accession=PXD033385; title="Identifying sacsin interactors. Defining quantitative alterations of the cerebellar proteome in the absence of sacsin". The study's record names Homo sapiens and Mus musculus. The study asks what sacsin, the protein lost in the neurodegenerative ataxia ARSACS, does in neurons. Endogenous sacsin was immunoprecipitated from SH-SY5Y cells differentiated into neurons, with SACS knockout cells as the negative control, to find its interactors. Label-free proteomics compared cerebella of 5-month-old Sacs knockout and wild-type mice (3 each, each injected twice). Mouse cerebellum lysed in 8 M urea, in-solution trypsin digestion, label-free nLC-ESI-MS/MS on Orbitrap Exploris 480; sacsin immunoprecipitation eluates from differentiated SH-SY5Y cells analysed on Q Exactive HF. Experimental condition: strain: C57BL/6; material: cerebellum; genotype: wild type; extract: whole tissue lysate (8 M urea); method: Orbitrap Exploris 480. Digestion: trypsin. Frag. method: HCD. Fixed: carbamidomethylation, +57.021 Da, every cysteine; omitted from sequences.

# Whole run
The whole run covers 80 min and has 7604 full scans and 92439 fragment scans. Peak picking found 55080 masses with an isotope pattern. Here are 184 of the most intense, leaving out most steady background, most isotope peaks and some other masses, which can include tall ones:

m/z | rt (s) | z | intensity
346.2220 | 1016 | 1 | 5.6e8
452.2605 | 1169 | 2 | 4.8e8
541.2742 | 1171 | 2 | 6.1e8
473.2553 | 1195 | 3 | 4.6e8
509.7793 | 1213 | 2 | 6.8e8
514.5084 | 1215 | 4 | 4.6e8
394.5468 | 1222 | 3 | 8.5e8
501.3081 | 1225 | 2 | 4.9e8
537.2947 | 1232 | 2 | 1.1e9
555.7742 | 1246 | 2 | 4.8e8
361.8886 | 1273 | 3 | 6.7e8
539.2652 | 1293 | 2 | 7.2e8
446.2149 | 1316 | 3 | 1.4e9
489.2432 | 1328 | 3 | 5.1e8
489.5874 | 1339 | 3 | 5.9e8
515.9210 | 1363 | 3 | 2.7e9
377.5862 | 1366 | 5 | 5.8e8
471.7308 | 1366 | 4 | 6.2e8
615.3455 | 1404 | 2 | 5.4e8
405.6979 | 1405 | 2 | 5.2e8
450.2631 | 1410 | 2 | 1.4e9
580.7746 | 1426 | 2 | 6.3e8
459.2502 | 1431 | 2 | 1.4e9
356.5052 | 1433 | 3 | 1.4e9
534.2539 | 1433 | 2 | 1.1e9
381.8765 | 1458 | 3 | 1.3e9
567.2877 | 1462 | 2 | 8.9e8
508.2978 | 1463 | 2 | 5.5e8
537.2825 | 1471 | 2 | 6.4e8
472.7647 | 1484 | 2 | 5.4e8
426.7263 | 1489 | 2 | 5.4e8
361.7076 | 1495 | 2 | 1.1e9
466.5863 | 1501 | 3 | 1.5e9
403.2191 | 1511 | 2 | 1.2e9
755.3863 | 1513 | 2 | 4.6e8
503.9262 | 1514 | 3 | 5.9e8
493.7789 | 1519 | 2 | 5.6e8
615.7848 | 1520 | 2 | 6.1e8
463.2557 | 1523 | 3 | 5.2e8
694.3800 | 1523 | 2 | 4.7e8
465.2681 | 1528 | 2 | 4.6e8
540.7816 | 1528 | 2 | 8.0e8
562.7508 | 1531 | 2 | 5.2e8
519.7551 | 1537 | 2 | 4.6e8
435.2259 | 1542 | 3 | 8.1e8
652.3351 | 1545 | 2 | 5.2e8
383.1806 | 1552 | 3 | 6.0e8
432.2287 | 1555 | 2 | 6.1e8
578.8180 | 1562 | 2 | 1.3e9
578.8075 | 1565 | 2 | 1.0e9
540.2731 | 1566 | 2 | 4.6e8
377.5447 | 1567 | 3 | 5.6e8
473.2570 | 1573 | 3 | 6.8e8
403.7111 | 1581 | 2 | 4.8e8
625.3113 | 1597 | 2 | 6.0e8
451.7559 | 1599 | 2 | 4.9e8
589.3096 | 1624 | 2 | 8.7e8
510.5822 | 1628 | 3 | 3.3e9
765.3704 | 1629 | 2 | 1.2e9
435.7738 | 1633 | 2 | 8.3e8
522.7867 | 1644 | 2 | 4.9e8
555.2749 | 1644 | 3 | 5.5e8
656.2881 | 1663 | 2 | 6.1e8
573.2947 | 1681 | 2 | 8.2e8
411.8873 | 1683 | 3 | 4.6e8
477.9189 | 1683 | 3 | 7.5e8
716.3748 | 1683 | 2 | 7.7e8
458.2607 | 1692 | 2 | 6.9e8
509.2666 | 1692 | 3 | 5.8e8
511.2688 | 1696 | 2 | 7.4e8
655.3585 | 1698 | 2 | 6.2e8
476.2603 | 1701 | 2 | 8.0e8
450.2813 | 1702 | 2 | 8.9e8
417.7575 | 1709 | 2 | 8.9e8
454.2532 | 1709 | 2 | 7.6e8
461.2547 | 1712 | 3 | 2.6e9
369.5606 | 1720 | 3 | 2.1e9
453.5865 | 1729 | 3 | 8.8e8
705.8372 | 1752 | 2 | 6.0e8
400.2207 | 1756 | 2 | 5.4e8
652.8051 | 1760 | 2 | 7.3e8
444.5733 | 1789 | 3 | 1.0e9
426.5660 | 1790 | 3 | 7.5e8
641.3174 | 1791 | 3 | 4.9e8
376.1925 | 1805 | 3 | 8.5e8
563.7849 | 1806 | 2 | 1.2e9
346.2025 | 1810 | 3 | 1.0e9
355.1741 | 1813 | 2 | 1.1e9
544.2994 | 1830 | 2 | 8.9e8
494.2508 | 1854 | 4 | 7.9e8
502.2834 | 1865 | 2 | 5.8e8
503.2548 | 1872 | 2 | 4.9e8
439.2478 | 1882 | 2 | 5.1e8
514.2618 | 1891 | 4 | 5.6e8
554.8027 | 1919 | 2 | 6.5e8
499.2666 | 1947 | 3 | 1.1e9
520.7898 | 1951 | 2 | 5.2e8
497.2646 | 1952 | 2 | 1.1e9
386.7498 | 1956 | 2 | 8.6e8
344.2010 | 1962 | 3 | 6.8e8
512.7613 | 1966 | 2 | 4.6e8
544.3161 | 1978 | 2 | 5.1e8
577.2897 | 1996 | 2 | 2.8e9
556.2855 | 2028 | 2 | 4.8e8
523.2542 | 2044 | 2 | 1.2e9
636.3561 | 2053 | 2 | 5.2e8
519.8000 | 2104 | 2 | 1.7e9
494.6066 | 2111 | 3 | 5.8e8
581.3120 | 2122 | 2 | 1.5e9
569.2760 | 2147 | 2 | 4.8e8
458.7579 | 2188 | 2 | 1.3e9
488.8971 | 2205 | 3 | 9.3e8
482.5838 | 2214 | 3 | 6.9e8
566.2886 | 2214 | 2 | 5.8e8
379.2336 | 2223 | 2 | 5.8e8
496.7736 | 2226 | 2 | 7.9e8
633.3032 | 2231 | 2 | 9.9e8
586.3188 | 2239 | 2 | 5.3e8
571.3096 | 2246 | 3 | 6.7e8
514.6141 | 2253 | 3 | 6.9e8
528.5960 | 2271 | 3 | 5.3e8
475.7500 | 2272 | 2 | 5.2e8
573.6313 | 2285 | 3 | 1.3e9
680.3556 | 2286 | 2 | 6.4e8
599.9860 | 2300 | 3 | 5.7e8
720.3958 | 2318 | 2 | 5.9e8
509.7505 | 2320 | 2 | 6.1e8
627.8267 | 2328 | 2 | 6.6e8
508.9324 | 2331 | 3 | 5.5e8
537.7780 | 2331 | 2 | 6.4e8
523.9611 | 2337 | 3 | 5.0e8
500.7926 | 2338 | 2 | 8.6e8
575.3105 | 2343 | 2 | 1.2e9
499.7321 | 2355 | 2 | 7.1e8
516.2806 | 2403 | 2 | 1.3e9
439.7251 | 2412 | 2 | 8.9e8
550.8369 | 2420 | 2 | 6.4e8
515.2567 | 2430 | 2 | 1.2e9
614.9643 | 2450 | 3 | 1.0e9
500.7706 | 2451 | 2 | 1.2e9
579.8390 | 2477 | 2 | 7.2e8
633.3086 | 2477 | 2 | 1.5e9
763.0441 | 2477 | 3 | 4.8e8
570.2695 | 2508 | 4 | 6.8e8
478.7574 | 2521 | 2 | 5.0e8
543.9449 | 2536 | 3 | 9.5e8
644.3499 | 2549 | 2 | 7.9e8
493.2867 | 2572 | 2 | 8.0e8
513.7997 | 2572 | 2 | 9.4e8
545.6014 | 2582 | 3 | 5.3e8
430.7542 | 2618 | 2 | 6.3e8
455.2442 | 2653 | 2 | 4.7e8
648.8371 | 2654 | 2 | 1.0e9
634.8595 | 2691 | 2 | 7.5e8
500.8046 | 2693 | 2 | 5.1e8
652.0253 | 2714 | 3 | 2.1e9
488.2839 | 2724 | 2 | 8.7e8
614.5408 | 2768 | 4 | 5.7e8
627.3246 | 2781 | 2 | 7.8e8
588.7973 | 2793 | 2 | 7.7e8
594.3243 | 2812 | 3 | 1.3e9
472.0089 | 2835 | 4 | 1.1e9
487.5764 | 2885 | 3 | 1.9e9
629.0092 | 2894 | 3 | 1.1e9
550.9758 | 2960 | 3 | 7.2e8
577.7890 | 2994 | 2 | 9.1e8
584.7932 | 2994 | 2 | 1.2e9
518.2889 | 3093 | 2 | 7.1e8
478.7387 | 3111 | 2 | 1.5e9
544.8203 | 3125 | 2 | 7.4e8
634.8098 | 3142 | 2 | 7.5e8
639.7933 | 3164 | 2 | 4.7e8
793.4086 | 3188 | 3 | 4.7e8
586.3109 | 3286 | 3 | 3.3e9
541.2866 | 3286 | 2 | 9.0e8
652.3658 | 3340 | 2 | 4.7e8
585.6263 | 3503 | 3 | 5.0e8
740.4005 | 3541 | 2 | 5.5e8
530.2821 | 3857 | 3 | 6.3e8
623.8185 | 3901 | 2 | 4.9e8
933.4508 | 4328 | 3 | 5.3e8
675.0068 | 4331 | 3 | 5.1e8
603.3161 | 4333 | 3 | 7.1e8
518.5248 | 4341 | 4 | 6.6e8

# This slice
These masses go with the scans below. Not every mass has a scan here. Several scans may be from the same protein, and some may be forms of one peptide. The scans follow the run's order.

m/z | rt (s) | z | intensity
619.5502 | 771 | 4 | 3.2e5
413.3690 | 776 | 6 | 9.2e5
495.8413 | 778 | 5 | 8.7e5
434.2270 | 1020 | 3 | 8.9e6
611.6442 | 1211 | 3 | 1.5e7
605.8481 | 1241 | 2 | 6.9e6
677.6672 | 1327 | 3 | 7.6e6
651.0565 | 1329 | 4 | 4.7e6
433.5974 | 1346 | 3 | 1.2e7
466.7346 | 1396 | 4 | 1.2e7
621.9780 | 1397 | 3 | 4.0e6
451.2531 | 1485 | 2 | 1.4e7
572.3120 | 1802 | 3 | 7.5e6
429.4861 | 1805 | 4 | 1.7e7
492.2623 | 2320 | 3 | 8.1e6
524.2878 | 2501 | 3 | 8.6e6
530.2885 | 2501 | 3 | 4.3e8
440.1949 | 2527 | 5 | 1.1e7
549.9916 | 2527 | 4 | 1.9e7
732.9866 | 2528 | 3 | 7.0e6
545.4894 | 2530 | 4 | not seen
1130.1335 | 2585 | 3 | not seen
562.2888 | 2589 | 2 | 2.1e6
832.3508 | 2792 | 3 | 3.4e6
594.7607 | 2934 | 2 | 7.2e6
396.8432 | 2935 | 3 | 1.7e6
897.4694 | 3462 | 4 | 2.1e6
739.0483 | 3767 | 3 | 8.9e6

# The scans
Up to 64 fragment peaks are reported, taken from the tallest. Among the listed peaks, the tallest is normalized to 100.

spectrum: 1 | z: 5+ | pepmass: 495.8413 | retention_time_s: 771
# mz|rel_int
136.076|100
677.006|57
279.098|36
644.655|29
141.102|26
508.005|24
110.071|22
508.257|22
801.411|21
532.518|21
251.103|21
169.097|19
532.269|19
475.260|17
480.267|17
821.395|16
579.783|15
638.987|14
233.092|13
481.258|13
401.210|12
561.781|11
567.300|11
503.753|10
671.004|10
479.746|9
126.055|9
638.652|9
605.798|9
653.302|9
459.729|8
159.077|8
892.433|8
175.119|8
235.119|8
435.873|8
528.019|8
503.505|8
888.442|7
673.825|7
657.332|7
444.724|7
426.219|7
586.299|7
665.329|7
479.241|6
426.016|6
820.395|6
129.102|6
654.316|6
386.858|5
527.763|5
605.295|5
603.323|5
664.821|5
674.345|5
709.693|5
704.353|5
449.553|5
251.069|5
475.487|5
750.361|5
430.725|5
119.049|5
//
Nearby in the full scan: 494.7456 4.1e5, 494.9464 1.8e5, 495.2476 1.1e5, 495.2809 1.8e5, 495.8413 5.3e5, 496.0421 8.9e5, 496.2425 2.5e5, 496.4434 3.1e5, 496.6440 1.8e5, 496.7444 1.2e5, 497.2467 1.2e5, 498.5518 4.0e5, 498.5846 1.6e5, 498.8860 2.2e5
Candidate sequences: {"YDAPPPTLHHHSPHSPHSPHAR": "very high, 99%"}
Identified fragments:
136.076: Y immonium
677.006: y18+++
279.098: b2
644.655: y17+++
141.102: internal AP-CO
110.071: H immonium
801.411: y7
251.103: a2
169.097: internal AP
480.267: y4
401.210: y7++
561.781: y10++
567.300: y5
175.119: y1
235.119: internal PH
888.442: y8
673.825: y12++
444.724: y8++
426.219: y19^5 isotope
426.016: y19^5
605.295: y11++
664.821: y12-H2O++
704.353: y6
449.553: y12+++

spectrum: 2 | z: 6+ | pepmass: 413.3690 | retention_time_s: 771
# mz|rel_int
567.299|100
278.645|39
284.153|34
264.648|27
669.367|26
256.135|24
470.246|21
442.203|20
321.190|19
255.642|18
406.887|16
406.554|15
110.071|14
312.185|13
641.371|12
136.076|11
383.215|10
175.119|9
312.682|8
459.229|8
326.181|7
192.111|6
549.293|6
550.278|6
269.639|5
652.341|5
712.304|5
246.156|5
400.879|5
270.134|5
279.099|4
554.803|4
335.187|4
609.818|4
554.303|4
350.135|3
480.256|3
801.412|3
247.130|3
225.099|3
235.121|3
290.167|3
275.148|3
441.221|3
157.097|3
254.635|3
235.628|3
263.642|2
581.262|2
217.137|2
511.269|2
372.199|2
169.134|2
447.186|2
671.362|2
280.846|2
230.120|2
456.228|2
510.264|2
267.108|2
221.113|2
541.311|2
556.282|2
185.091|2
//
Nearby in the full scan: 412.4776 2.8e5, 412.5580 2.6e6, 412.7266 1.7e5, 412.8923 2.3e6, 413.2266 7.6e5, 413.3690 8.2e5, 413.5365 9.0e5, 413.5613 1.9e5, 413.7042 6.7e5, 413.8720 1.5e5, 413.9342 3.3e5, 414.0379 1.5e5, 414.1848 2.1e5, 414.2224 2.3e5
Same neutral mass as scan 1, at another charge and at about the same time. Recurring here: scan 1's b2, y1, y5 and y7.
Candidate sequences: {"YDAPPPTLHHHSPHSPHSPHAR": "high, 85%", "other": "very low, 15%"}
Identified fragments:
567.299: y5
284.153: y5++
110.071: H immonium
136.076: Y immonium
383.215: y3
175.119: y1
192.111: y3++
549.293: y5-H2O
550.278: y5-NH3
246.156: y2
279.099: b2
350.135: b3
801.412: y7
275.148: y5-H2O++
447.186: b4

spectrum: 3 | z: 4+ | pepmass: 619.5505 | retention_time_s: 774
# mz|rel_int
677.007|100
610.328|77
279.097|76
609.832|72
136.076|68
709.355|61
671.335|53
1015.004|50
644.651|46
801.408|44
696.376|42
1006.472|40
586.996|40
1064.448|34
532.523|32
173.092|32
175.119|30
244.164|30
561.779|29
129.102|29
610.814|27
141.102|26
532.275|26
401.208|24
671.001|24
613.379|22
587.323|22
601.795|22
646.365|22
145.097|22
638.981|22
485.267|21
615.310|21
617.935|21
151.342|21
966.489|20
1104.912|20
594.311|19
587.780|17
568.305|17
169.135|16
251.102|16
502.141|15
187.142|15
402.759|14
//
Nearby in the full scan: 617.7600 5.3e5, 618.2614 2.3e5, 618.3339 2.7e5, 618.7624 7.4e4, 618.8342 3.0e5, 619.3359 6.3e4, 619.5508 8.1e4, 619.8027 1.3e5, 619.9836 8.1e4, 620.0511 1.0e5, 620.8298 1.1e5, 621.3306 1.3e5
The same neutral mass as scan 2, in a different charge state and at about the same time. The peaks in common include that scan's b2, y1 and y7.
Candidate sequences: {"YDAPPPTLHHHSPHSPHSPHAR": "high, 90%"}
Identified fragments:
677.007: y18+++
279.097: b2
136.076: Y immonium
709.355: y19+++
1015.004: y18++
644.651: y17+++
801.408: y7
175.119: y1
561.779: y10++
401.208: y7++
251.102: a2

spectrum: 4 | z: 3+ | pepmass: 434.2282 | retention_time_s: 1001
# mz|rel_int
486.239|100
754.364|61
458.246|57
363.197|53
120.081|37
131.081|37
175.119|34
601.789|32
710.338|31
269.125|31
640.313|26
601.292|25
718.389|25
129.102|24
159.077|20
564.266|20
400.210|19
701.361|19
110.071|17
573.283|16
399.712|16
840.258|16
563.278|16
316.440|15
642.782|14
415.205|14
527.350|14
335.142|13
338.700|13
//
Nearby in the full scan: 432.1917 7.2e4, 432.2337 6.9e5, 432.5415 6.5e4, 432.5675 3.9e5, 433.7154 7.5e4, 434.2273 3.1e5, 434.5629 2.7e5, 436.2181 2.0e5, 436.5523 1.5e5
Candidate sequences: {"GRGSGAPGNLASTR": "very high, 99%"}
Identified fragments:
486.239: b6
754.364: b9
458.246: a6
363.197: y3
131.081: internal AS-CO
175.119: y1
269.125: internal PGN
640.313: b8
718.389: y7
159.077: internal AS
701.361: y7-NH3
399.712: y8-NH3++
415.205: b5

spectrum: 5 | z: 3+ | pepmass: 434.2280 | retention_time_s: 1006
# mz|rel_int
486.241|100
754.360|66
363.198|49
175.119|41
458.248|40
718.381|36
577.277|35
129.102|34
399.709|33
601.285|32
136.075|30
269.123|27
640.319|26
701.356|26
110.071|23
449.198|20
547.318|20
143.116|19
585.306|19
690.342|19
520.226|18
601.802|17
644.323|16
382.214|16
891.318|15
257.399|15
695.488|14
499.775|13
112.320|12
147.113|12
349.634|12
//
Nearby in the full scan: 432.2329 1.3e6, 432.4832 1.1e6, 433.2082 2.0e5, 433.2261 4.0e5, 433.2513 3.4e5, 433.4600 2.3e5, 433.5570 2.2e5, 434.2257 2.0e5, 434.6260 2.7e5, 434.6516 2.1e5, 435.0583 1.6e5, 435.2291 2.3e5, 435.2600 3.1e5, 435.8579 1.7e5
Same precursor as scan 4 and at about the same time. Shared peaks include that scan's b6, b8, b9, y1, y3 and y7.
Candidate sequences: {"GRGSGAPGNLASTR": "high, 90%"}
Identified fragments:
486.241: b6
754.360: b9
363.198: y3
175.119: y1
458.248: a6
718.381: y7
399.709: y8-NH3++
269.123: internal PGN
640.319: b8
701.356: y7-NH3
547.318: y5

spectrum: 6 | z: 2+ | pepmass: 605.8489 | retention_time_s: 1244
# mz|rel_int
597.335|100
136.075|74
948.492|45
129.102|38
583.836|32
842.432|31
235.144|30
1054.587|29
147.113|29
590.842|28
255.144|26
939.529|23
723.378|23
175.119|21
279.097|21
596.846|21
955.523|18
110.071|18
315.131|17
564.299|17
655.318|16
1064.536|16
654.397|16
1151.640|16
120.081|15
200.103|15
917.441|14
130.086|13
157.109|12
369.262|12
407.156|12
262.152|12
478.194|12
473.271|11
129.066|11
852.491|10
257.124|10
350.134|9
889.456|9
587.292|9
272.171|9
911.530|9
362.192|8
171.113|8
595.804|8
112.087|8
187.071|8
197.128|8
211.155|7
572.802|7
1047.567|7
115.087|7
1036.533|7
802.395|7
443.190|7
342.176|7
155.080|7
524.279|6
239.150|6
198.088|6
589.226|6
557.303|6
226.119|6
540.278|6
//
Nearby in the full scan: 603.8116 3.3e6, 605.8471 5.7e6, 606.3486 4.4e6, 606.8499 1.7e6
Candidate sequences: {"RVLPTSPTSPR": "very high, 99%"}
Identified fragments:
597.335: precursor-NH3++
842.432: y8
1054.587: y10
255.144: y2-NH3
939.529: b9
175.119: y1
596.846: precursor-H2O++
955.523: y9
654.397: b6
157.109: y1-H2O
369.262: b3
852.491: b8
272.171: y2
911.530: a9
112.087: R-NH3 immonium
342.176: y3-NH3
239.150: b2-NH3
557.303: y5
540.278: y5-NH3

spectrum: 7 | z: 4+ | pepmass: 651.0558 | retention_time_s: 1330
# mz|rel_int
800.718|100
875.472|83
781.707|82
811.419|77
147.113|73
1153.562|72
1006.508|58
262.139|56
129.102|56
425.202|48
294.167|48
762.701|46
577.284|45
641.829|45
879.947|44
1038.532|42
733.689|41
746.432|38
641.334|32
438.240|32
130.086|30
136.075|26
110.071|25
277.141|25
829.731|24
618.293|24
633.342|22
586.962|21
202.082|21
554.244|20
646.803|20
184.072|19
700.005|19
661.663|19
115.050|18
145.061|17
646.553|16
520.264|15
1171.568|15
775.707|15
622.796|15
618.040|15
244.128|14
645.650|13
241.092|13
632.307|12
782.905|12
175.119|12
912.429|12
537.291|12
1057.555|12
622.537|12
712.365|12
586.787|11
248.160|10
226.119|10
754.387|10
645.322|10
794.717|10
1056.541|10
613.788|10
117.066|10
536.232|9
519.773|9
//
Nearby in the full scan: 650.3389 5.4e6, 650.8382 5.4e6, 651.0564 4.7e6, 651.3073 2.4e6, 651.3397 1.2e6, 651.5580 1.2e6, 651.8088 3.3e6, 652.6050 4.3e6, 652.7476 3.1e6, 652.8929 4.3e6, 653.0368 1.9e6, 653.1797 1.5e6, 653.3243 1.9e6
Candidate sequences: {"GGSGGSTDSHHGGASYIPERTSSLQR": "very high, 99%"}
Identified fragments:
800.718: y23+++
781.707: y22+++
811.419: y15++
762.701: y21+++
879.947: y16++
733.689: y20+++
136.075: Y immonium
110.071: H immonium
829.731: y24+++
586.962: y16+++
202.082: b3
646.803: precursor-NH3++++
184.072: b3-H2O
700.005: y19+++
661.663: y18+++
115.050: b2
646.553: precursor-H2O++++
241.092: b4-H2O
782.905: y14++
175.119: y1
537.291: y9++
754.387: y13++
1056.541: y9-NH3
Probably co-isolated: HRPELIEYDK [z=2] - y1 147.113, y2 262.139, b2 294.167, y3 425.202, b4 520.264, y4 554.244, b5 633.342, b6 746.432, b7 875.472, y8 1006.508, b8 1038.532, b9 1153.562

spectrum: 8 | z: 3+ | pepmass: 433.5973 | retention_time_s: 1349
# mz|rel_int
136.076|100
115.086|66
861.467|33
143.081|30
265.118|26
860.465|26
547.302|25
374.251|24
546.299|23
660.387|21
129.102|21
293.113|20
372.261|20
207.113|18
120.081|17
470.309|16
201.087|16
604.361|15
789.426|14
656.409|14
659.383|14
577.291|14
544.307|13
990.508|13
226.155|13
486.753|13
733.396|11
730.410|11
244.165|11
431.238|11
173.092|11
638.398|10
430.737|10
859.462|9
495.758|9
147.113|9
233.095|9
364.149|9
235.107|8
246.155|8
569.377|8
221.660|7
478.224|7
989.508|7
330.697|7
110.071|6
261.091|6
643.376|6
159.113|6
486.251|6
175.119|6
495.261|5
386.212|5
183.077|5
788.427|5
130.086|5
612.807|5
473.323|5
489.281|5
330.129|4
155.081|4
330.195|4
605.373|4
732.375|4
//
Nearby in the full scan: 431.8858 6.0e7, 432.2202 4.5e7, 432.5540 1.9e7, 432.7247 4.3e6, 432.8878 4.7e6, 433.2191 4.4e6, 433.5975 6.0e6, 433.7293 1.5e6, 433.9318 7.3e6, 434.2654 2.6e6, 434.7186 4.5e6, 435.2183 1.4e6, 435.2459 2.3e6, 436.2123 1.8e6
Candidate sequences: {"LRSIVSVGDPKK": "high, 90%"}
Identified fragments:
129.102: y1-H2O
372.261: y3
470.309: b4
656.409: b6
544.307: y5
730.410: y7
638.398: b6-H2O
147.113: y1
569.377: b5
643.376: y6
130.086: y1-NH3

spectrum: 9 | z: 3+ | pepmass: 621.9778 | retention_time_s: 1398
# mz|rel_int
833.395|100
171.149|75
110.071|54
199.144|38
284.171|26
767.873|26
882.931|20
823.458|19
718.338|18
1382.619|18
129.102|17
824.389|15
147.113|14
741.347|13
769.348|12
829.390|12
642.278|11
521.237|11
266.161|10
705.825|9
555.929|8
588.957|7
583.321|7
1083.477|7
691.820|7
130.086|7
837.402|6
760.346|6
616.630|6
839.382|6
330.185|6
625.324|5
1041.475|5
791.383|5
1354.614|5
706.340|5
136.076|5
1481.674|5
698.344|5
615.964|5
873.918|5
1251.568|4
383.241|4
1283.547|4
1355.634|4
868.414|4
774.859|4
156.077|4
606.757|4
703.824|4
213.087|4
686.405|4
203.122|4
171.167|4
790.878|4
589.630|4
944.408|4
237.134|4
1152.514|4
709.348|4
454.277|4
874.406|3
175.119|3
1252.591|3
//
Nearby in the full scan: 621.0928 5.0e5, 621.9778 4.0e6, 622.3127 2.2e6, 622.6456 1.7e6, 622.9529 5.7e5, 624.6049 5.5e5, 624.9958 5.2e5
Candidate sequences: {"VVMVTRHPDMDEAVHK": "very high, 99%"}
Identified fragments:
833.395: y14++
171.149: a2
110.071: H immonium
199.144: b2
284.171: y2
767.873: y13++
882.931: y15++
823.458: b7
718.338: y12++
129.102: y1-H2O
824.389: y14-H2O++
147.113: y1
741.347: b13++
829.390: y7
521.237: y9++
266.161: y2-H2O
705.825: b12++
555.929: y14+++
588.957: y15+++
583.321: y5
130.086: y1-NH3
330.185: b3
1041.475: y9
791.383: b14++ isotope
1481.674: b13
698.344: y6
615.964: precursor-H2O+++
873.918: y15-H2O++
383.241: y3
213.087: internal PD
686.405: b6
790.878: b14++
944.408: y8
237.134: internal VH
454.277: y4
874.406: y15-NH3++

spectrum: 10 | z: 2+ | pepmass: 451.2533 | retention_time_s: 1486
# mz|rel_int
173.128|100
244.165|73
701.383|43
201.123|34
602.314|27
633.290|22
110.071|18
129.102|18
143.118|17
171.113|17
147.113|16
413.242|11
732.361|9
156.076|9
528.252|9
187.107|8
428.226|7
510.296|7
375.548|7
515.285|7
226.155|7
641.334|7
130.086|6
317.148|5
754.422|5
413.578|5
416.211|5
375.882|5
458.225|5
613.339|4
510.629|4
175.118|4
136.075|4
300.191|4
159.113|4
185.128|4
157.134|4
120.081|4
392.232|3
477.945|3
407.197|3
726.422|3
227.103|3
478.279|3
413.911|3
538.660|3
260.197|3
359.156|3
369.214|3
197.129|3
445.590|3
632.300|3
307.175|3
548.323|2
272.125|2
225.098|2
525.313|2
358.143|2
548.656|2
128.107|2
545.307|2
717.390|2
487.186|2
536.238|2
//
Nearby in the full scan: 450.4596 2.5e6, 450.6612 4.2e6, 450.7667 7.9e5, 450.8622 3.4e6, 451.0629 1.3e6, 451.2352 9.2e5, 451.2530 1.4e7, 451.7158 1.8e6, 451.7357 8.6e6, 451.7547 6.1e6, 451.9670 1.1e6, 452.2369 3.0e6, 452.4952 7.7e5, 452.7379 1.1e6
Candidate sequences: {"SIVSVGDPK": "very high, 99%"}
Identified fragments:
173.128: a2
244.165: y2
701.383: y7
201.123: b2
602.314: y6
129.102: y1-H2O
147.113: y1
187.107: internal VS
515.285: y5
226.155: y2-H2O
130.086: y1-NH3
416.211: y4
300.191: b3
159.113: internal VS-CO
359.156: internal SVGD
369.214: b4-H2O
272.125: internal VGD

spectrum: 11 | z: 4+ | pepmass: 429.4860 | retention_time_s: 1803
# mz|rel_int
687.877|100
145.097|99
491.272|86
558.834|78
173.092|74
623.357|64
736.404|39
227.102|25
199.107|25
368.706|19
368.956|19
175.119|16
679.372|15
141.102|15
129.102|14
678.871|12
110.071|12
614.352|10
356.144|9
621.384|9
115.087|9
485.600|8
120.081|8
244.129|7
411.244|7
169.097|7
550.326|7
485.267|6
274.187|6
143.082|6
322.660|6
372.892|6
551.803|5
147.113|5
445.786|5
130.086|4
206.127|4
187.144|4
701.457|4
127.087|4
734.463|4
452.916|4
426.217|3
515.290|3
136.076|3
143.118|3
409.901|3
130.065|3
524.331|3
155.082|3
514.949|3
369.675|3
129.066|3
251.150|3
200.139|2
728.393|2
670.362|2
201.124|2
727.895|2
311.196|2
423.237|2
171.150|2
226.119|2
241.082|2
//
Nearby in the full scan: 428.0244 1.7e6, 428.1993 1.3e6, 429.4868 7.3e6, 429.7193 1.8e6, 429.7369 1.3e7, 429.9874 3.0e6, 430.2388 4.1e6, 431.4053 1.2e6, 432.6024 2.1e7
Candidate sequences: {"TAAPEEPERLPLHVR": "very high, 99%"}
Identified fragments:
687.877: y11++
145.097: a2
491.272: y12+++
558.834: y9++
173.092: b2
623.357: y10++
736.404: y12++
227.102: internal PE
199.107: internal PE-CO
368.706: y12++++
368.956: y12++++ isotope
175.119: y1
679.372: y11-H2O++ isotope
141.102: internal AP-CO
678.871: y11-H2O++
110.071: H immonium
614.352: y10-H2O++
356.144: internal PEE
621.384: y5
115.087: internal AA-CO
244.129: b3
411.244: y3
169.097: internal AP
550.326: y9-NH3++
274.187: y2
143.082: internal AA
372.892: y9+++
445.786: y7++
206.127: y3++
734.463: y6
524.331: y4
155.082: b2-H2O
514.949: y13+++
251.150: internal LH
728.393: y12-NH3++ isotope
727.895: y12-NH3++
311.196: y5++
226.119: b3-H2O

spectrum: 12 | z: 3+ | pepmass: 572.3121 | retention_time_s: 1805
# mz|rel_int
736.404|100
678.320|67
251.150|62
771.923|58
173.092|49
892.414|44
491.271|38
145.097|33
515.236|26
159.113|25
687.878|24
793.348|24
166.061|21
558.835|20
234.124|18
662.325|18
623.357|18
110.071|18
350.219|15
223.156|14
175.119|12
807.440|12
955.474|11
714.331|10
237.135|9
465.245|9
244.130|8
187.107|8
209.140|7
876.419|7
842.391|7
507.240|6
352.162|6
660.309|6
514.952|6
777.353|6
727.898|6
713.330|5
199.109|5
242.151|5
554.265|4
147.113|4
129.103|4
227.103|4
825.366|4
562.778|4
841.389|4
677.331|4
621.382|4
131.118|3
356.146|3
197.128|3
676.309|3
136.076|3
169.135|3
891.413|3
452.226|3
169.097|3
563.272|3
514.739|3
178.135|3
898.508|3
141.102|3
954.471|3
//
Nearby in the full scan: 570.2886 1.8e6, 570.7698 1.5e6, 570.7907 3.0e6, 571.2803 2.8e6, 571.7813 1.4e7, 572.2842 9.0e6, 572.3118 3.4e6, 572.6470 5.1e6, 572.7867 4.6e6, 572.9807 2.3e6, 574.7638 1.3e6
Same neutral mass as scan 11, at another charge and at about the same time. The peaks in common include that scan's y1, y5, y9++, y10++, y11++, y12++, y12+++ and y13+++.
Candidate sequences: {"TAAPEEPERLPLHVR": "very high, 99%"}
Identified fragments:
736.404: y12++
251.150: internal LH
771.923: y13++
173.092: b2
491.271: y12+++
145.097: a2
687.878: y11++
558.835: y9++
623.357: y10++
110.071: H immonium
350.219: internal LHV
223.156: internal LH-CO
175.119: y1
807.440: y14++
237.135: internal HV
244.130: b3
209.140: internal HV-CO
514.952: y13+++
199.109: internal PE-CO
227.103: internal PE
825.366: b8
621.382: y5
356.146: internal PEE
169.097: internal AP
141.102: internal AP-CO

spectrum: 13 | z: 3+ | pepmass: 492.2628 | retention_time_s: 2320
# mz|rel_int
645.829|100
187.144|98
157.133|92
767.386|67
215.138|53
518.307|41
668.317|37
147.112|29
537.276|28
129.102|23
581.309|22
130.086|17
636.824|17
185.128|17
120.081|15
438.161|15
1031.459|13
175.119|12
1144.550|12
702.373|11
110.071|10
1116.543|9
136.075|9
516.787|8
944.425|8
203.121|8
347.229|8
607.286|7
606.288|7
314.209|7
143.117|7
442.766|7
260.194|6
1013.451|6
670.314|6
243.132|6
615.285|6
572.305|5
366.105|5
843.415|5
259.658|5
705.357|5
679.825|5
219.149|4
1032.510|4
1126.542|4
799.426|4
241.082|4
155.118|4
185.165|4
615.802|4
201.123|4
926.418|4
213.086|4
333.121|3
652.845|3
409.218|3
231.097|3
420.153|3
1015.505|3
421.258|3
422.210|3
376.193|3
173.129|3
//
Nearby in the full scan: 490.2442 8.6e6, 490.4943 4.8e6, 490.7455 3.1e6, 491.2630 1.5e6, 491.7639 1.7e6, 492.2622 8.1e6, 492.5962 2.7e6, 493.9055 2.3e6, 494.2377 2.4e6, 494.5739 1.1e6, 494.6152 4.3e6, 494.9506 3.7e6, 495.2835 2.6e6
Candidate sequences: {"AIEEAERLSESLK": "very high, 99%"}
Identified fragments:
645.829: y11++
157.133: a2
147.112: y1
129.102: y1-H2O
581.309: y10++
130.086: y1-NH3
636.824: y11-H2O++
185.128: b2
702.373: y12++
516.787: y9++
347.229: y3
260.194: y2
572.305: y10-H2O++

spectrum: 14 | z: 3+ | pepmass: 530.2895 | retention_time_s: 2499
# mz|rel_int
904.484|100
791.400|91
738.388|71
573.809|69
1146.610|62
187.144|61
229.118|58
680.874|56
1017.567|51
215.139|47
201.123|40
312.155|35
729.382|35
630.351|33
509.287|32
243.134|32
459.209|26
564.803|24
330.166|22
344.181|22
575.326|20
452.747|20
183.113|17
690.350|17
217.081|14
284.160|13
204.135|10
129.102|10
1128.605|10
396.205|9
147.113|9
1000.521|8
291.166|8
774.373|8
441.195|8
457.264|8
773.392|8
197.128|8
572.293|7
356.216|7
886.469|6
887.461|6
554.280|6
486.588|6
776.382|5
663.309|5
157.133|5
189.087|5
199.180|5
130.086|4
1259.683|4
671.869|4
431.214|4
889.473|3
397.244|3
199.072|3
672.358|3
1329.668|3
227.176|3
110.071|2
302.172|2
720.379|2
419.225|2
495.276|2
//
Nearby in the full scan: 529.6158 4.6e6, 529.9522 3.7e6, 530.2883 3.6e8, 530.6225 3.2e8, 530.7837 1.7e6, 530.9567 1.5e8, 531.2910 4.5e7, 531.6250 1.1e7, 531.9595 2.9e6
Candidate sequences: {"IDTIEIITDRQSGK": "very high, 99%"}
Identified fragments:
904.484: y8
791.400: y7
738.388: y13++
573.809: y10++
1146.610: y10
187.144: internal TI-CO
229.118: b2
680.874: y12++
1017.567: y9
215.139: internal TI
201.123: a2
312.155: b3-H2O
729.382: y13-H2O++
630.351: y11++
509.287: y9++
243.134: internal IE
459.209: internal DTIE
564.803: y10-H2O++
330.166: b3
344.181: internal TIE
575.326: y5
452.747: y8++
690.350: y6
217.081: internal DT
204.135: y2
129.102: y1-H2O
1128.605: y10-H2O
396.205: y7++
147.113: y1
291.166: y3
774.373: y7-NH3
457.264: internal TIEI
773.392: y7-H2O
197.128: internal TI-H2O
572.293: b5
356.216: internal IEI
886.469: y8-H2O
887.461: y8-NH3
554.280: b5-H2O
189.087: internal DT-CO
199.180: internal II-CO
130.086: y1-NH3
1259.683: y11
671.869: y12-H2O++
199.072: internal DT-H2O
672.358: y12-NH3++
227.176: internal II
302.172: a3
419.225: y4

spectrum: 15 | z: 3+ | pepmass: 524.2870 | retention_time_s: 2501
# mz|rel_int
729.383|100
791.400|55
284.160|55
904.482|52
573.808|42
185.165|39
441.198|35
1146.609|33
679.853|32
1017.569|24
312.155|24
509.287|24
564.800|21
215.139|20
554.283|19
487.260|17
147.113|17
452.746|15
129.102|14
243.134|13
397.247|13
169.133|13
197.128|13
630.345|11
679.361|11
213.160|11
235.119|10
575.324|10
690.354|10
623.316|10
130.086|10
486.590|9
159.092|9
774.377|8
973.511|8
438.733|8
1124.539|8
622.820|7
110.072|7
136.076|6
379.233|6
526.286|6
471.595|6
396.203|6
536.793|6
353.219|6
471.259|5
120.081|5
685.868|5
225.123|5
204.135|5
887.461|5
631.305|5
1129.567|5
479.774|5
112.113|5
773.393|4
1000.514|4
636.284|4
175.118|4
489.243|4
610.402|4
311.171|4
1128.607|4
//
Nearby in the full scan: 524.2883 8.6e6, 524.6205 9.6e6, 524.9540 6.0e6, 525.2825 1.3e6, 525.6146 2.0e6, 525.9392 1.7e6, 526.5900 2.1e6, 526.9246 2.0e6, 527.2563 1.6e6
Compared with scan 14, the neutral mass is about 18.01 Da lighter. Shared peaks include scan 14's y7++, y8, y8++, y9, y9++, y10, y10++ and y11++. Shifted by that mass, divided by the ion's charge: scan 14's b3 to 312.155, b5 to 554.283, y13++ to 729.383.
Candidate sequences: {"IDT(-h2o)IEIITDRQSGK": "low, 60%", "ID(-h2o)TIEIITDRQSGK": "very low, 25%"}
Same sequence; the site is what is uncertain.
Identified fragments, taking the likeliest candidate:
729.383: y13++
791.400: y7
284.160: a3
904.482: y8
573.808: y10++
441.198: internal DT(-h2o)IE
1146.609: y10
1017.569: y9
312.155: b3
509.287: y9++
564.800: y10-H2O++
215.139: internal IT
554.283: b5
147.113: y1
452.746: y8++
129.102: y1-H2O
243.134: internal IE
169.133: internal T(-h2o)I-CO
197.128: internal T(-h2o)I
630.345: y11++
575.324: y5
690.354: y6
130.086: y1-NH3
486.590: y13+++
774.377: y7-NH3
526.286: a5
396.203: y7++
225.123: internal IE-H2O
204.135: y2
887.461: y8-NH3
773.393: y7-H2O
1128.607: y10-H2O

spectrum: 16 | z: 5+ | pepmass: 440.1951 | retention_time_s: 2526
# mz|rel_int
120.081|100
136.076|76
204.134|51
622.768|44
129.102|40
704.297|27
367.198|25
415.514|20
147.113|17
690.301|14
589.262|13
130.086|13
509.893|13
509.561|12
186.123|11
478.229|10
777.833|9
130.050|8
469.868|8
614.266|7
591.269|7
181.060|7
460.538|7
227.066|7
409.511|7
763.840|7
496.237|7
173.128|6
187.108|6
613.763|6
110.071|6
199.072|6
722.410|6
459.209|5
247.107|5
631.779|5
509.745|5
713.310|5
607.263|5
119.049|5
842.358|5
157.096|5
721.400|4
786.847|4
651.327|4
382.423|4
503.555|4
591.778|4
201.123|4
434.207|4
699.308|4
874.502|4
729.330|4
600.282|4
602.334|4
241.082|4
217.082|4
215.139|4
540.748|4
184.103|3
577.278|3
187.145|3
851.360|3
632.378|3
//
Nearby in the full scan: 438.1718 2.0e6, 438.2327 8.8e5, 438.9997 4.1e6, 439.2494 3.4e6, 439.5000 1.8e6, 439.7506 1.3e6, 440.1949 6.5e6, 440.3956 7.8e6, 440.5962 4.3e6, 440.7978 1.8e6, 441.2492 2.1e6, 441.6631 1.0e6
Candidate sequences: {"EDTEEHHLRDYFEEYGK": "high, 90%"}
Identified fragments:
120.081: F immonium
136.076: Y immonium
204.134: y2
622.768: b10-H2O++
129.102: y1-H2O
704.297: b11-H2O++
367.198: y3
147.113: y1
130.086: y1-NH3
186.123: y2-H2O
478.229: y4-H2O
777.833: b12-H2O++
227.066: b2-H2O
496.237: y4
187.108: y2-NH3
110.071: H immonium
459.209: y7-H2O++
631.779: b10++
713.310: b11++
842.358: b13-H2O++
786.847: b12++
217.082: a2
184.103: y3++
851.360: b13++

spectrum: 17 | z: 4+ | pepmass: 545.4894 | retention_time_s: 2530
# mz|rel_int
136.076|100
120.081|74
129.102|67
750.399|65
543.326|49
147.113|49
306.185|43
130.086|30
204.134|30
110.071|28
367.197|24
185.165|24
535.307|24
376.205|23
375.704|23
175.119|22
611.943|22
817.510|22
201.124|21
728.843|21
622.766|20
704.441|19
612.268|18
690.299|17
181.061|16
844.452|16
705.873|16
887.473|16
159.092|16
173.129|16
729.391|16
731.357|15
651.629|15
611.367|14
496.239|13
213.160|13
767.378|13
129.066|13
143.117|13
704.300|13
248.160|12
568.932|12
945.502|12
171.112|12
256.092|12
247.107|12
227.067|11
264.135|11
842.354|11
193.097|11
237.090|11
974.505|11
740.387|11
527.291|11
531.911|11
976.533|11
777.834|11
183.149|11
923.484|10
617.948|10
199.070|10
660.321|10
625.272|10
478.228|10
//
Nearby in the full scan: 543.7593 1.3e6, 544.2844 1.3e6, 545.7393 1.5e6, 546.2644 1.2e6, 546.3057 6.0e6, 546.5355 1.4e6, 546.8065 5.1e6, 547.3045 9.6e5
Relative to scan 16, the neutral mass is about 18.01 Da lighter. Shared peaks include that scan's y1, y2, y3 and y4. Moved by the same mass, divided by the ion's charge: scan 16's b10++ to 622.766, b11++ to 704.300, b12++ to 777.834, b13++ to 842.354.
Candidate sequences: {"(pyro)-EDTEEHHLRDYFEEYGK": "moderate, 65%", "other": "very low, 35%"}
Identified fragments:
136.076: Y immonium
120.081: F immonium
129.102: y1-H2O
147.113: y1
130.086: y1-NH3
204.134: y2
110.071: H immonium
367.197: y3
728.843: y11++
622.766: b10++
651.629: y15+++
496.239: y4
704.300: b11++
227.067: b2
842.354: b13++
777.834: b12++
617.948: y14+++
199.070: a2
660.321: y10++
478.228: y4-H2O

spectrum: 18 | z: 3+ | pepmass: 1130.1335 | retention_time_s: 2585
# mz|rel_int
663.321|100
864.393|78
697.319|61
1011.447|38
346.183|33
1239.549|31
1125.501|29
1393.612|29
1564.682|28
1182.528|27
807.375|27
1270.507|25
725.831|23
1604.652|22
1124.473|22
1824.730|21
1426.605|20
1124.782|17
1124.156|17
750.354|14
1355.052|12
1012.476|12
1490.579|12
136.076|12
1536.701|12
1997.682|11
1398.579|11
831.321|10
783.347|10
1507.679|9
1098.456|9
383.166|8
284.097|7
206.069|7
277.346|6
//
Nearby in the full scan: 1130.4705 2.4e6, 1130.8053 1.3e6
Candidate sequences: {"GGSDGYGSGRGFGDGYNGYGGGPGGGNFGGSPGYGGGR": "very high, 99%"}
Identified fragments:
663.321: y7
864.393: y10
697.319: y16++
1011.447: y11
346.183: y4
1239.549: y14
1125.501: y12
1393.612: y16
1564.682: y19
1182.528: y13
807.375: y9
1270.507: b14
725.831: y17++
1604.652: b17
1124.473: precursor-NH3+++
1824.730: b19
1426.605: y32++
1124.156: precursor-H2O+++
750.354: y8
1355.052: b31-NH3++
1490.579: b16
136.076: Y immonium
831.321: b18++
1507.679: y18
1098.456: b12
383.166: internal PGGGN

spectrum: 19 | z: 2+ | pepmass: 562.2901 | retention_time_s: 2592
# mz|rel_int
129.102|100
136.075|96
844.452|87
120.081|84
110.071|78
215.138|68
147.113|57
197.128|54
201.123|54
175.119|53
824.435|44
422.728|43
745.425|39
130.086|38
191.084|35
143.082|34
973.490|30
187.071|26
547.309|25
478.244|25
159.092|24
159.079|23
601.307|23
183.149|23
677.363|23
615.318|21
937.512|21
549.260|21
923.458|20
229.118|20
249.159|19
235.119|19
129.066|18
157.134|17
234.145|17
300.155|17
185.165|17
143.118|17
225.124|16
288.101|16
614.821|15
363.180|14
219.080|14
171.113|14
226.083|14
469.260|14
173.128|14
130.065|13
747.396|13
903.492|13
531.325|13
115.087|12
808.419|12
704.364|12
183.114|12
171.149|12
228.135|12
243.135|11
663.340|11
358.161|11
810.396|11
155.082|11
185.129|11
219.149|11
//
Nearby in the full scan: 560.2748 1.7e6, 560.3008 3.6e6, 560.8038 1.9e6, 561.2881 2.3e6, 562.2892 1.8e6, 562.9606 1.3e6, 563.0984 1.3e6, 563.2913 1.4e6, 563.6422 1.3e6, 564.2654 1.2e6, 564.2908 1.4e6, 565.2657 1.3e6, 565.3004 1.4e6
Candidate sequences: {"DALFKWESK": "very high, 99%"}
Identified fragments:
129.102: y1-H2O
120.081: F immonium
147.113: y1
824.435: y6
130.086: y1-NH3
187.071: b2
159.092: W immonium
159.079: a2
677.363: y5
937.512: y7
549.260: y4
234.145: y2
300.155: b3
469.260: y7++
Probably co-isolated: EIEIDIEPTDKVER [z=3] - y1 175.119, b2 243.135, y4 531.325, y6 747.396, y7 844.452, y8 973.490

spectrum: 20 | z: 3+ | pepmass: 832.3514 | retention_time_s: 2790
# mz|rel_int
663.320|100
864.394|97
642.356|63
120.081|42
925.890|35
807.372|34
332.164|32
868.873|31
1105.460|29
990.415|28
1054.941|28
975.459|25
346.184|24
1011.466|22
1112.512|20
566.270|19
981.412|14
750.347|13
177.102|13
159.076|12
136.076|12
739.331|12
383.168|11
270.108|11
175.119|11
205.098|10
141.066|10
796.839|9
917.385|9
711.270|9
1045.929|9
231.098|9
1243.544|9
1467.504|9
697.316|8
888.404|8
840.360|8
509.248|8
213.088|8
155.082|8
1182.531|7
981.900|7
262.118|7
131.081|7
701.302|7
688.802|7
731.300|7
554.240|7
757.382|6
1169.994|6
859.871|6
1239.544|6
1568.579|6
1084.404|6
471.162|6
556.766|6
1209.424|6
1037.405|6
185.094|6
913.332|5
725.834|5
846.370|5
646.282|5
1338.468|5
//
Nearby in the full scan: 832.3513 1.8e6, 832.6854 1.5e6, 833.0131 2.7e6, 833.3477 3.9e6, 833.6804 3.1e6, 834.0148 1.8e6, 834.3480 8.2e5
Compared with scan 18, this peptide measures about 893.35 Da lighter. Recurring here: that scan's y8, y9, y10, y11, y13, y14, y16++ and y17++.
Candidate sequences: {"GFGDGYNGYGGGPGGGNFGGSPGYGGGR": "very high, 99%"}
Identified fragments:
663.320: y7
864.394: y10
120.081: F immonium
807.372: y9
332.164: y7++
346.184: y4
1011.466: y11
566.270: y6
750.347: y8
177.102: a2
136.076: Y immonium
383.168: internal PGGGN
175.119: y1
205.098: b2
711.270: b7
697.316: y16++
509.248: y5
155.082: internal GP
1182.531: y13
262.118: b3
688.802: y16-NH3++
1239.544: y14
1084.404: b12-H2O
185.094: internal SP
725.834: y17++
Probably co-isolated: ASETEENGSDSFMHSMDPQLER [z=3] - b2 159.076, y5 642.356, y6 757.382, y8 975.459, y9 1112.512

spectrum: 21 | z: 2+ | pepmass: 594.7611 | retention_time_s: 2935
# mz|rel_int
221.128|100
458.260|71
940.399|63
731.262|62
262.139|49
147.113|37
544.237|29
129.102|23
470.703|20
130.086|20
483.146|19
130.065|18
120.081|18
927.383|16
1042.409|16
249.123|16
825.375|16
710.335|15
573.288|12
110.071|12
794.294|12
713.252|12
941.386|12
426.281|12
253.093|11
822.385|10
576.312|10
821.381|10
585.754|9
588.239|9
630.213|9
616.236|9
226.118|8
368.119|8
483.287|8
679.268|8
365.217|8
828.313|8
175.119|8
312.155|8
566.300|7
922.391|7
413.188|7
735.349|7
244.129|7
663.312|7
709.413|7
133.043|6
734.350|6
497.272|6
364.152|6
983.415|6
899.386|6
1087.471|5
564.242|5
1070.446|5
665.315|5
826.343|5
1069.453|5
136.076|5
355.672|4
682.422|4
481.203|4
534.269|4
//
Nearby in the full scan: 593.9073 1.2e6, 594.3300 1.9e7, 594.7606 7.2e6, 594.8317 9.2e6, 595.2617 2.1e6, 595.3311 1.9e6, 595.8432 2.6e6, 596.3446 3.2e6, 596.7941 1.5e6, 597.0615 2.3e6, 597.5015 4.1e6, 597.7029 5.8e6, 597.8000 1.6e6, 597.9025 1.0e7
Candidate sequences: {"TFDDHDPVDK": "very high, 99%"}
Identified fragments:
221.128: a2
458.260: y4
940.399: y8
731.262: b6
262.139: y2
147.113: y1
544.237: y9++
129.102: y1-H2O
470.703: y8++
130.086: y1-NH3
483.146: internal DDHD
120.081: F immonium
927.383: b8
1042.409: b9
249.123: b2
825.375: y7
573.288: y5
110.071: H immonium
713.252: b6-H2O
253.093: internal DH
585.754: precursor-H2O++
588.239: a5
616.236: b5
368.119: internal DDH
828.313: b7
312.155: internal DPV
922.391: y8-H2O
413.188: y7++
244.129: y2-H2O
364.152: b3
899.386: a8
1087.471: y9
1070.446: y9-NH3
1069.453: y9-H2O

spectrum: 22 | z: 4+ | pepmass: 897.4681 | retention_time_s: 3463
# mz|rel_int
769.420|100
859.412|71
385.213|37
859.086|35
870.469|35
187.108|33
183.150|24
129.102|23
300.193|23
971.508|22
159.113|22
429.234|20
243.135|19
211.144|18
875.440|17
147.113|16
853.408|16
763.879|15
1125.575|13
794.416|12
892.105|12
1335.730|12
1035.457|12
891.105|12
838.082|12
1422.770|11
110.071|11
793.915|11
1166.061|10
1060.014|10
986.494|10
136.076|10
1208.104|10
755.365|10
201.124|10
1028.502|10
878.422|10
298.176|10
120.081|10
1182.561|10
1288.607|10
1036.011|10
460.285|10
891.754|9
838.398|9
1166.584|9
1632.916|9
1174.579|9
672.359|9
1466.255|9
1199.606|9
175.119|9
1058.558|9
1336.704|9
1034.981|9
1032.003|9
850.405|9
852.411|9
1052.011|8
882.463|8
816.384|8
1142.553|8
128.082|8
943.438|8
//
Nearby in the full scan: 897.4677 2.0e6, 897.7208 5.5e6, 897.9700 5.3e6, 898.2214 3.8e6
Candidate sequences: {"SVIEPLPVTPTRDVATSPISPTENNTTPPDALTR": "high, 90%"}
Identified fragments:
769.420: y7
385.213: y7++
870.469: y8
187.108: b2
300.193: b3
971.508: y9
159.113: a2
429.234: b4
763.879: y14++
755.365: y14-NH3++
298.176: internal PVT
1182.561: y11-NH3
460.285: y4
672.359: y6
1466.255: y28-NH3++
1199.606: y11
175.119: y1
882.463: b17++

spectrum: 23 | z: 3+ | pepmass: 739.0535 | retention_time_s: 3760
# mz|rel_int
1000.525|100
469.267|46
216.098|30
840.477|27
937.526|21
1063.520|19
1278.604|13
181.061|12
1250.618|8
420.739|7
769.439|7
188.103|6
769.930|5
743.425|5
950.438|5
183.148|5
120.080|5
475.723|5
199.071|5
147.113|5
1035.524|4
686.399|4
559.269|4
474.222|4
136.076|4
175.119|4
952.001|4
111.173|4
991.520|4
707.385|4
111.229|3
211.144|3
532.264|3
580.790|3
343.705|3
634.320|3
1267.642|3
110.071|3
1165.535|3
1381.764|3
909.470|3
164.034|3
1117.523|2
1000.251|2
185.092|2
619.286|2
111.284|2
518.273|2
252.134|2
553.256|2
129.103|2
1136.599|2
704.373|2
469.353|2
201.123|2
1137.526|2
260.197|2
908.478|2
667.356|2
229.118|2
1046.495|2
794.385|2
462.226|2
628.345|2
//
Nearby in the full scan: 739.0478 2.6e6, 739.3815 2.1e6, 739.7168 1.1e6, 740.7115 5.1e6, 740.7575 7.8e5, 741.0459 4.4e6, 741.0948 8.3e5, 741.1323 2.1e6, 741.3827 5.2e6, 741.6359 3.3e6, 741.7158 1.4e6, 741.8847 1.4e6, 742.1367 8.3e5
Candidate sequences: {"SQPSYDRPSFLPPGPGLMLR": "high, 90%"}
Identified fragments:
1000.525: y18++
469.267: y9++
216.098: b2
840.477: y8
937.526: y9
1278.604: b11
1250.618: a11
420.739: y8++
769.439: y14++
188.103: a2
743.425: y7
183.148: internal LP-CO
120.080: F immonium
199.071: b2-NH3
686.399: y6
136.076: Y immonium
175.119: y1
952.001: y17++
991.520: y18-H2O++
211.144: internal LP
343.705: y6++
1165.535: b10
1381.764: y13
185.092: internal PS
619.286: internal PSYDR
252.134: internal PPG
1137.526: a10
908.478: y16++
667.356: y18+++

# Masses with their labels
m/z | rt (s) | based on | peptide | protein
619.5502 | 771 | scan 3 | YDAPPPTLHHHSPHSPHSPHAR | Shank1
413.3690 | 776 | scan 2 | YDAPPPTLHHHSPHSPHSPHAR | Shank1
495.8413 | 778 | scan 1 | YDAPPPTLHHHSPHSPHSPHAR | Shank1
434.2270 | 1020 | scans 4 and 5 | GRGSGAPGNLASTR | Shank1
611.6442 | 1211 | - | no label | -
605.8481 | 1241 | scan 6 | RVLPTSPTSPR | Shank1
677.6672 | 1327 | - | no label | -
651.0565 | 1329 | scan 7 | GGSGGSTDSHHGGASYIPERTSSLQR | Shank1
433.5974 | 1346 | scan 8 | LRSIVSVGDPKK | Pak1 (or a close relative)
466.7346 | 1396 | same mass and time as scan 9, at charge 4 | VVMVTRHPDMDEAVHK | Shank1
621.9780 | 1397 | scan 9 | VVMVTRHPDMDEAVHK | Shank1
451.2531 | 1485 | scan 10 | SIVSVGDPK | Pak1 (or a close relative)
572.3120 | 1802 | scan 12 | TAAPEEPERLPLHVR | Shank1
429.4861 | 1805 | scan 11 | TAAPEEPERLPLHVR | Shank1
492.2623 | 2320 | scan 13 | AIEEAERLSESLK | Usp8
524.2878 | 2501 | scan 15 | IDT(-h2o)IEIITDRQSGK (site uncertain) | Hnrnpa2b1
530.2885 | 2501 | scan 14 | IDTIEIITDRQSGK | Hnrnpa2b1
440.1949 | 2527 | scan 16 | EDTEEHHLRDYFEEYGK | Hnrnpa2b1
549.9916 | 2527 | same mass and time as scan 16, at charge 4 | EDTEEHHLRDYFEEYGK | Hnrnpa2b1
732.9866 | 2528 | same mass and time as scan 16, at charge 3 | EDTEEHHLRDYFEEYGK | Hnrnpa2b1
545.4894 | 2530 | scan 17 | (pyro)-EDTEEHHLRDYFEEYGK (uncertain) | Hnrnpa2b1, if the peptide is right
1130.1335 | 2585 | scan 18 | GGSDGYGSGRGFGDGYNGYGGGPGGGNFGGSPGYGGGR | Hnrnpa2b1
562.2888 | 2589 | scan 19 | DALFKWESK | Usp8
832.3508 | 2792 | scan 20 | GFGDGYNGYGGGPGGGNFGGSPGYGGGR | Hnrnpa2b1
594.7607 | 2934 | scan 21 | TFDDHDPVDK | Hnrnpa2b1
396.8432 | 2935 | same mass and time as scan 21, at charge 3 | TFDDHDPVDK | Hnrnpa2b1
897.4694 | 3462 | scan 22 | SVIEPLPVTPTRDVATSPISPTENNTTPPDALTR | Pak1
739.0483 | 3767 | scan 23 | SQPSYDRPSFLPPGPGLMLR | Shank1

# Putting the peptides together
- Scans 1, 2, 3, 4, 5, 6, 7, 9, 11, 12 and 23: 7 peptides of SH3 and multiple ankyrin repeat domains protein 1 (Shank1, D3YZU1). These scans cover residues 42-55, 753-768, 876-895, 1389-1410, 1485-1499, 1531-1541 and 1902-1927 of its 2167 residues.
- Scans 8, 10 and 22: 3 peptides of Serine/threonine-protein kinase PAK 1 (Pak1, O88643). These scans cover residues 204-237 and 257-268 of its 545 residues. 2 of the peptides could also come from a close relative.
- Scans 13 and 19: 2 peptides of Ubiquitin carboxyl-terminal hydrolase 8 (Usp8, Q80U87). These scans cover residues 98-110 and 279-287 of its 1080 residues.
- Scans 14, 15, 16, 18, 20 and 21: 5 peptides of Heterogeneous nuclear ribonucleoproteins A2/B1 (Hnrnpa2b1, O88569). These scans cover residues 121-151, 159-168 and 229-266 of its 353 residues. Scan 17 may belong here too.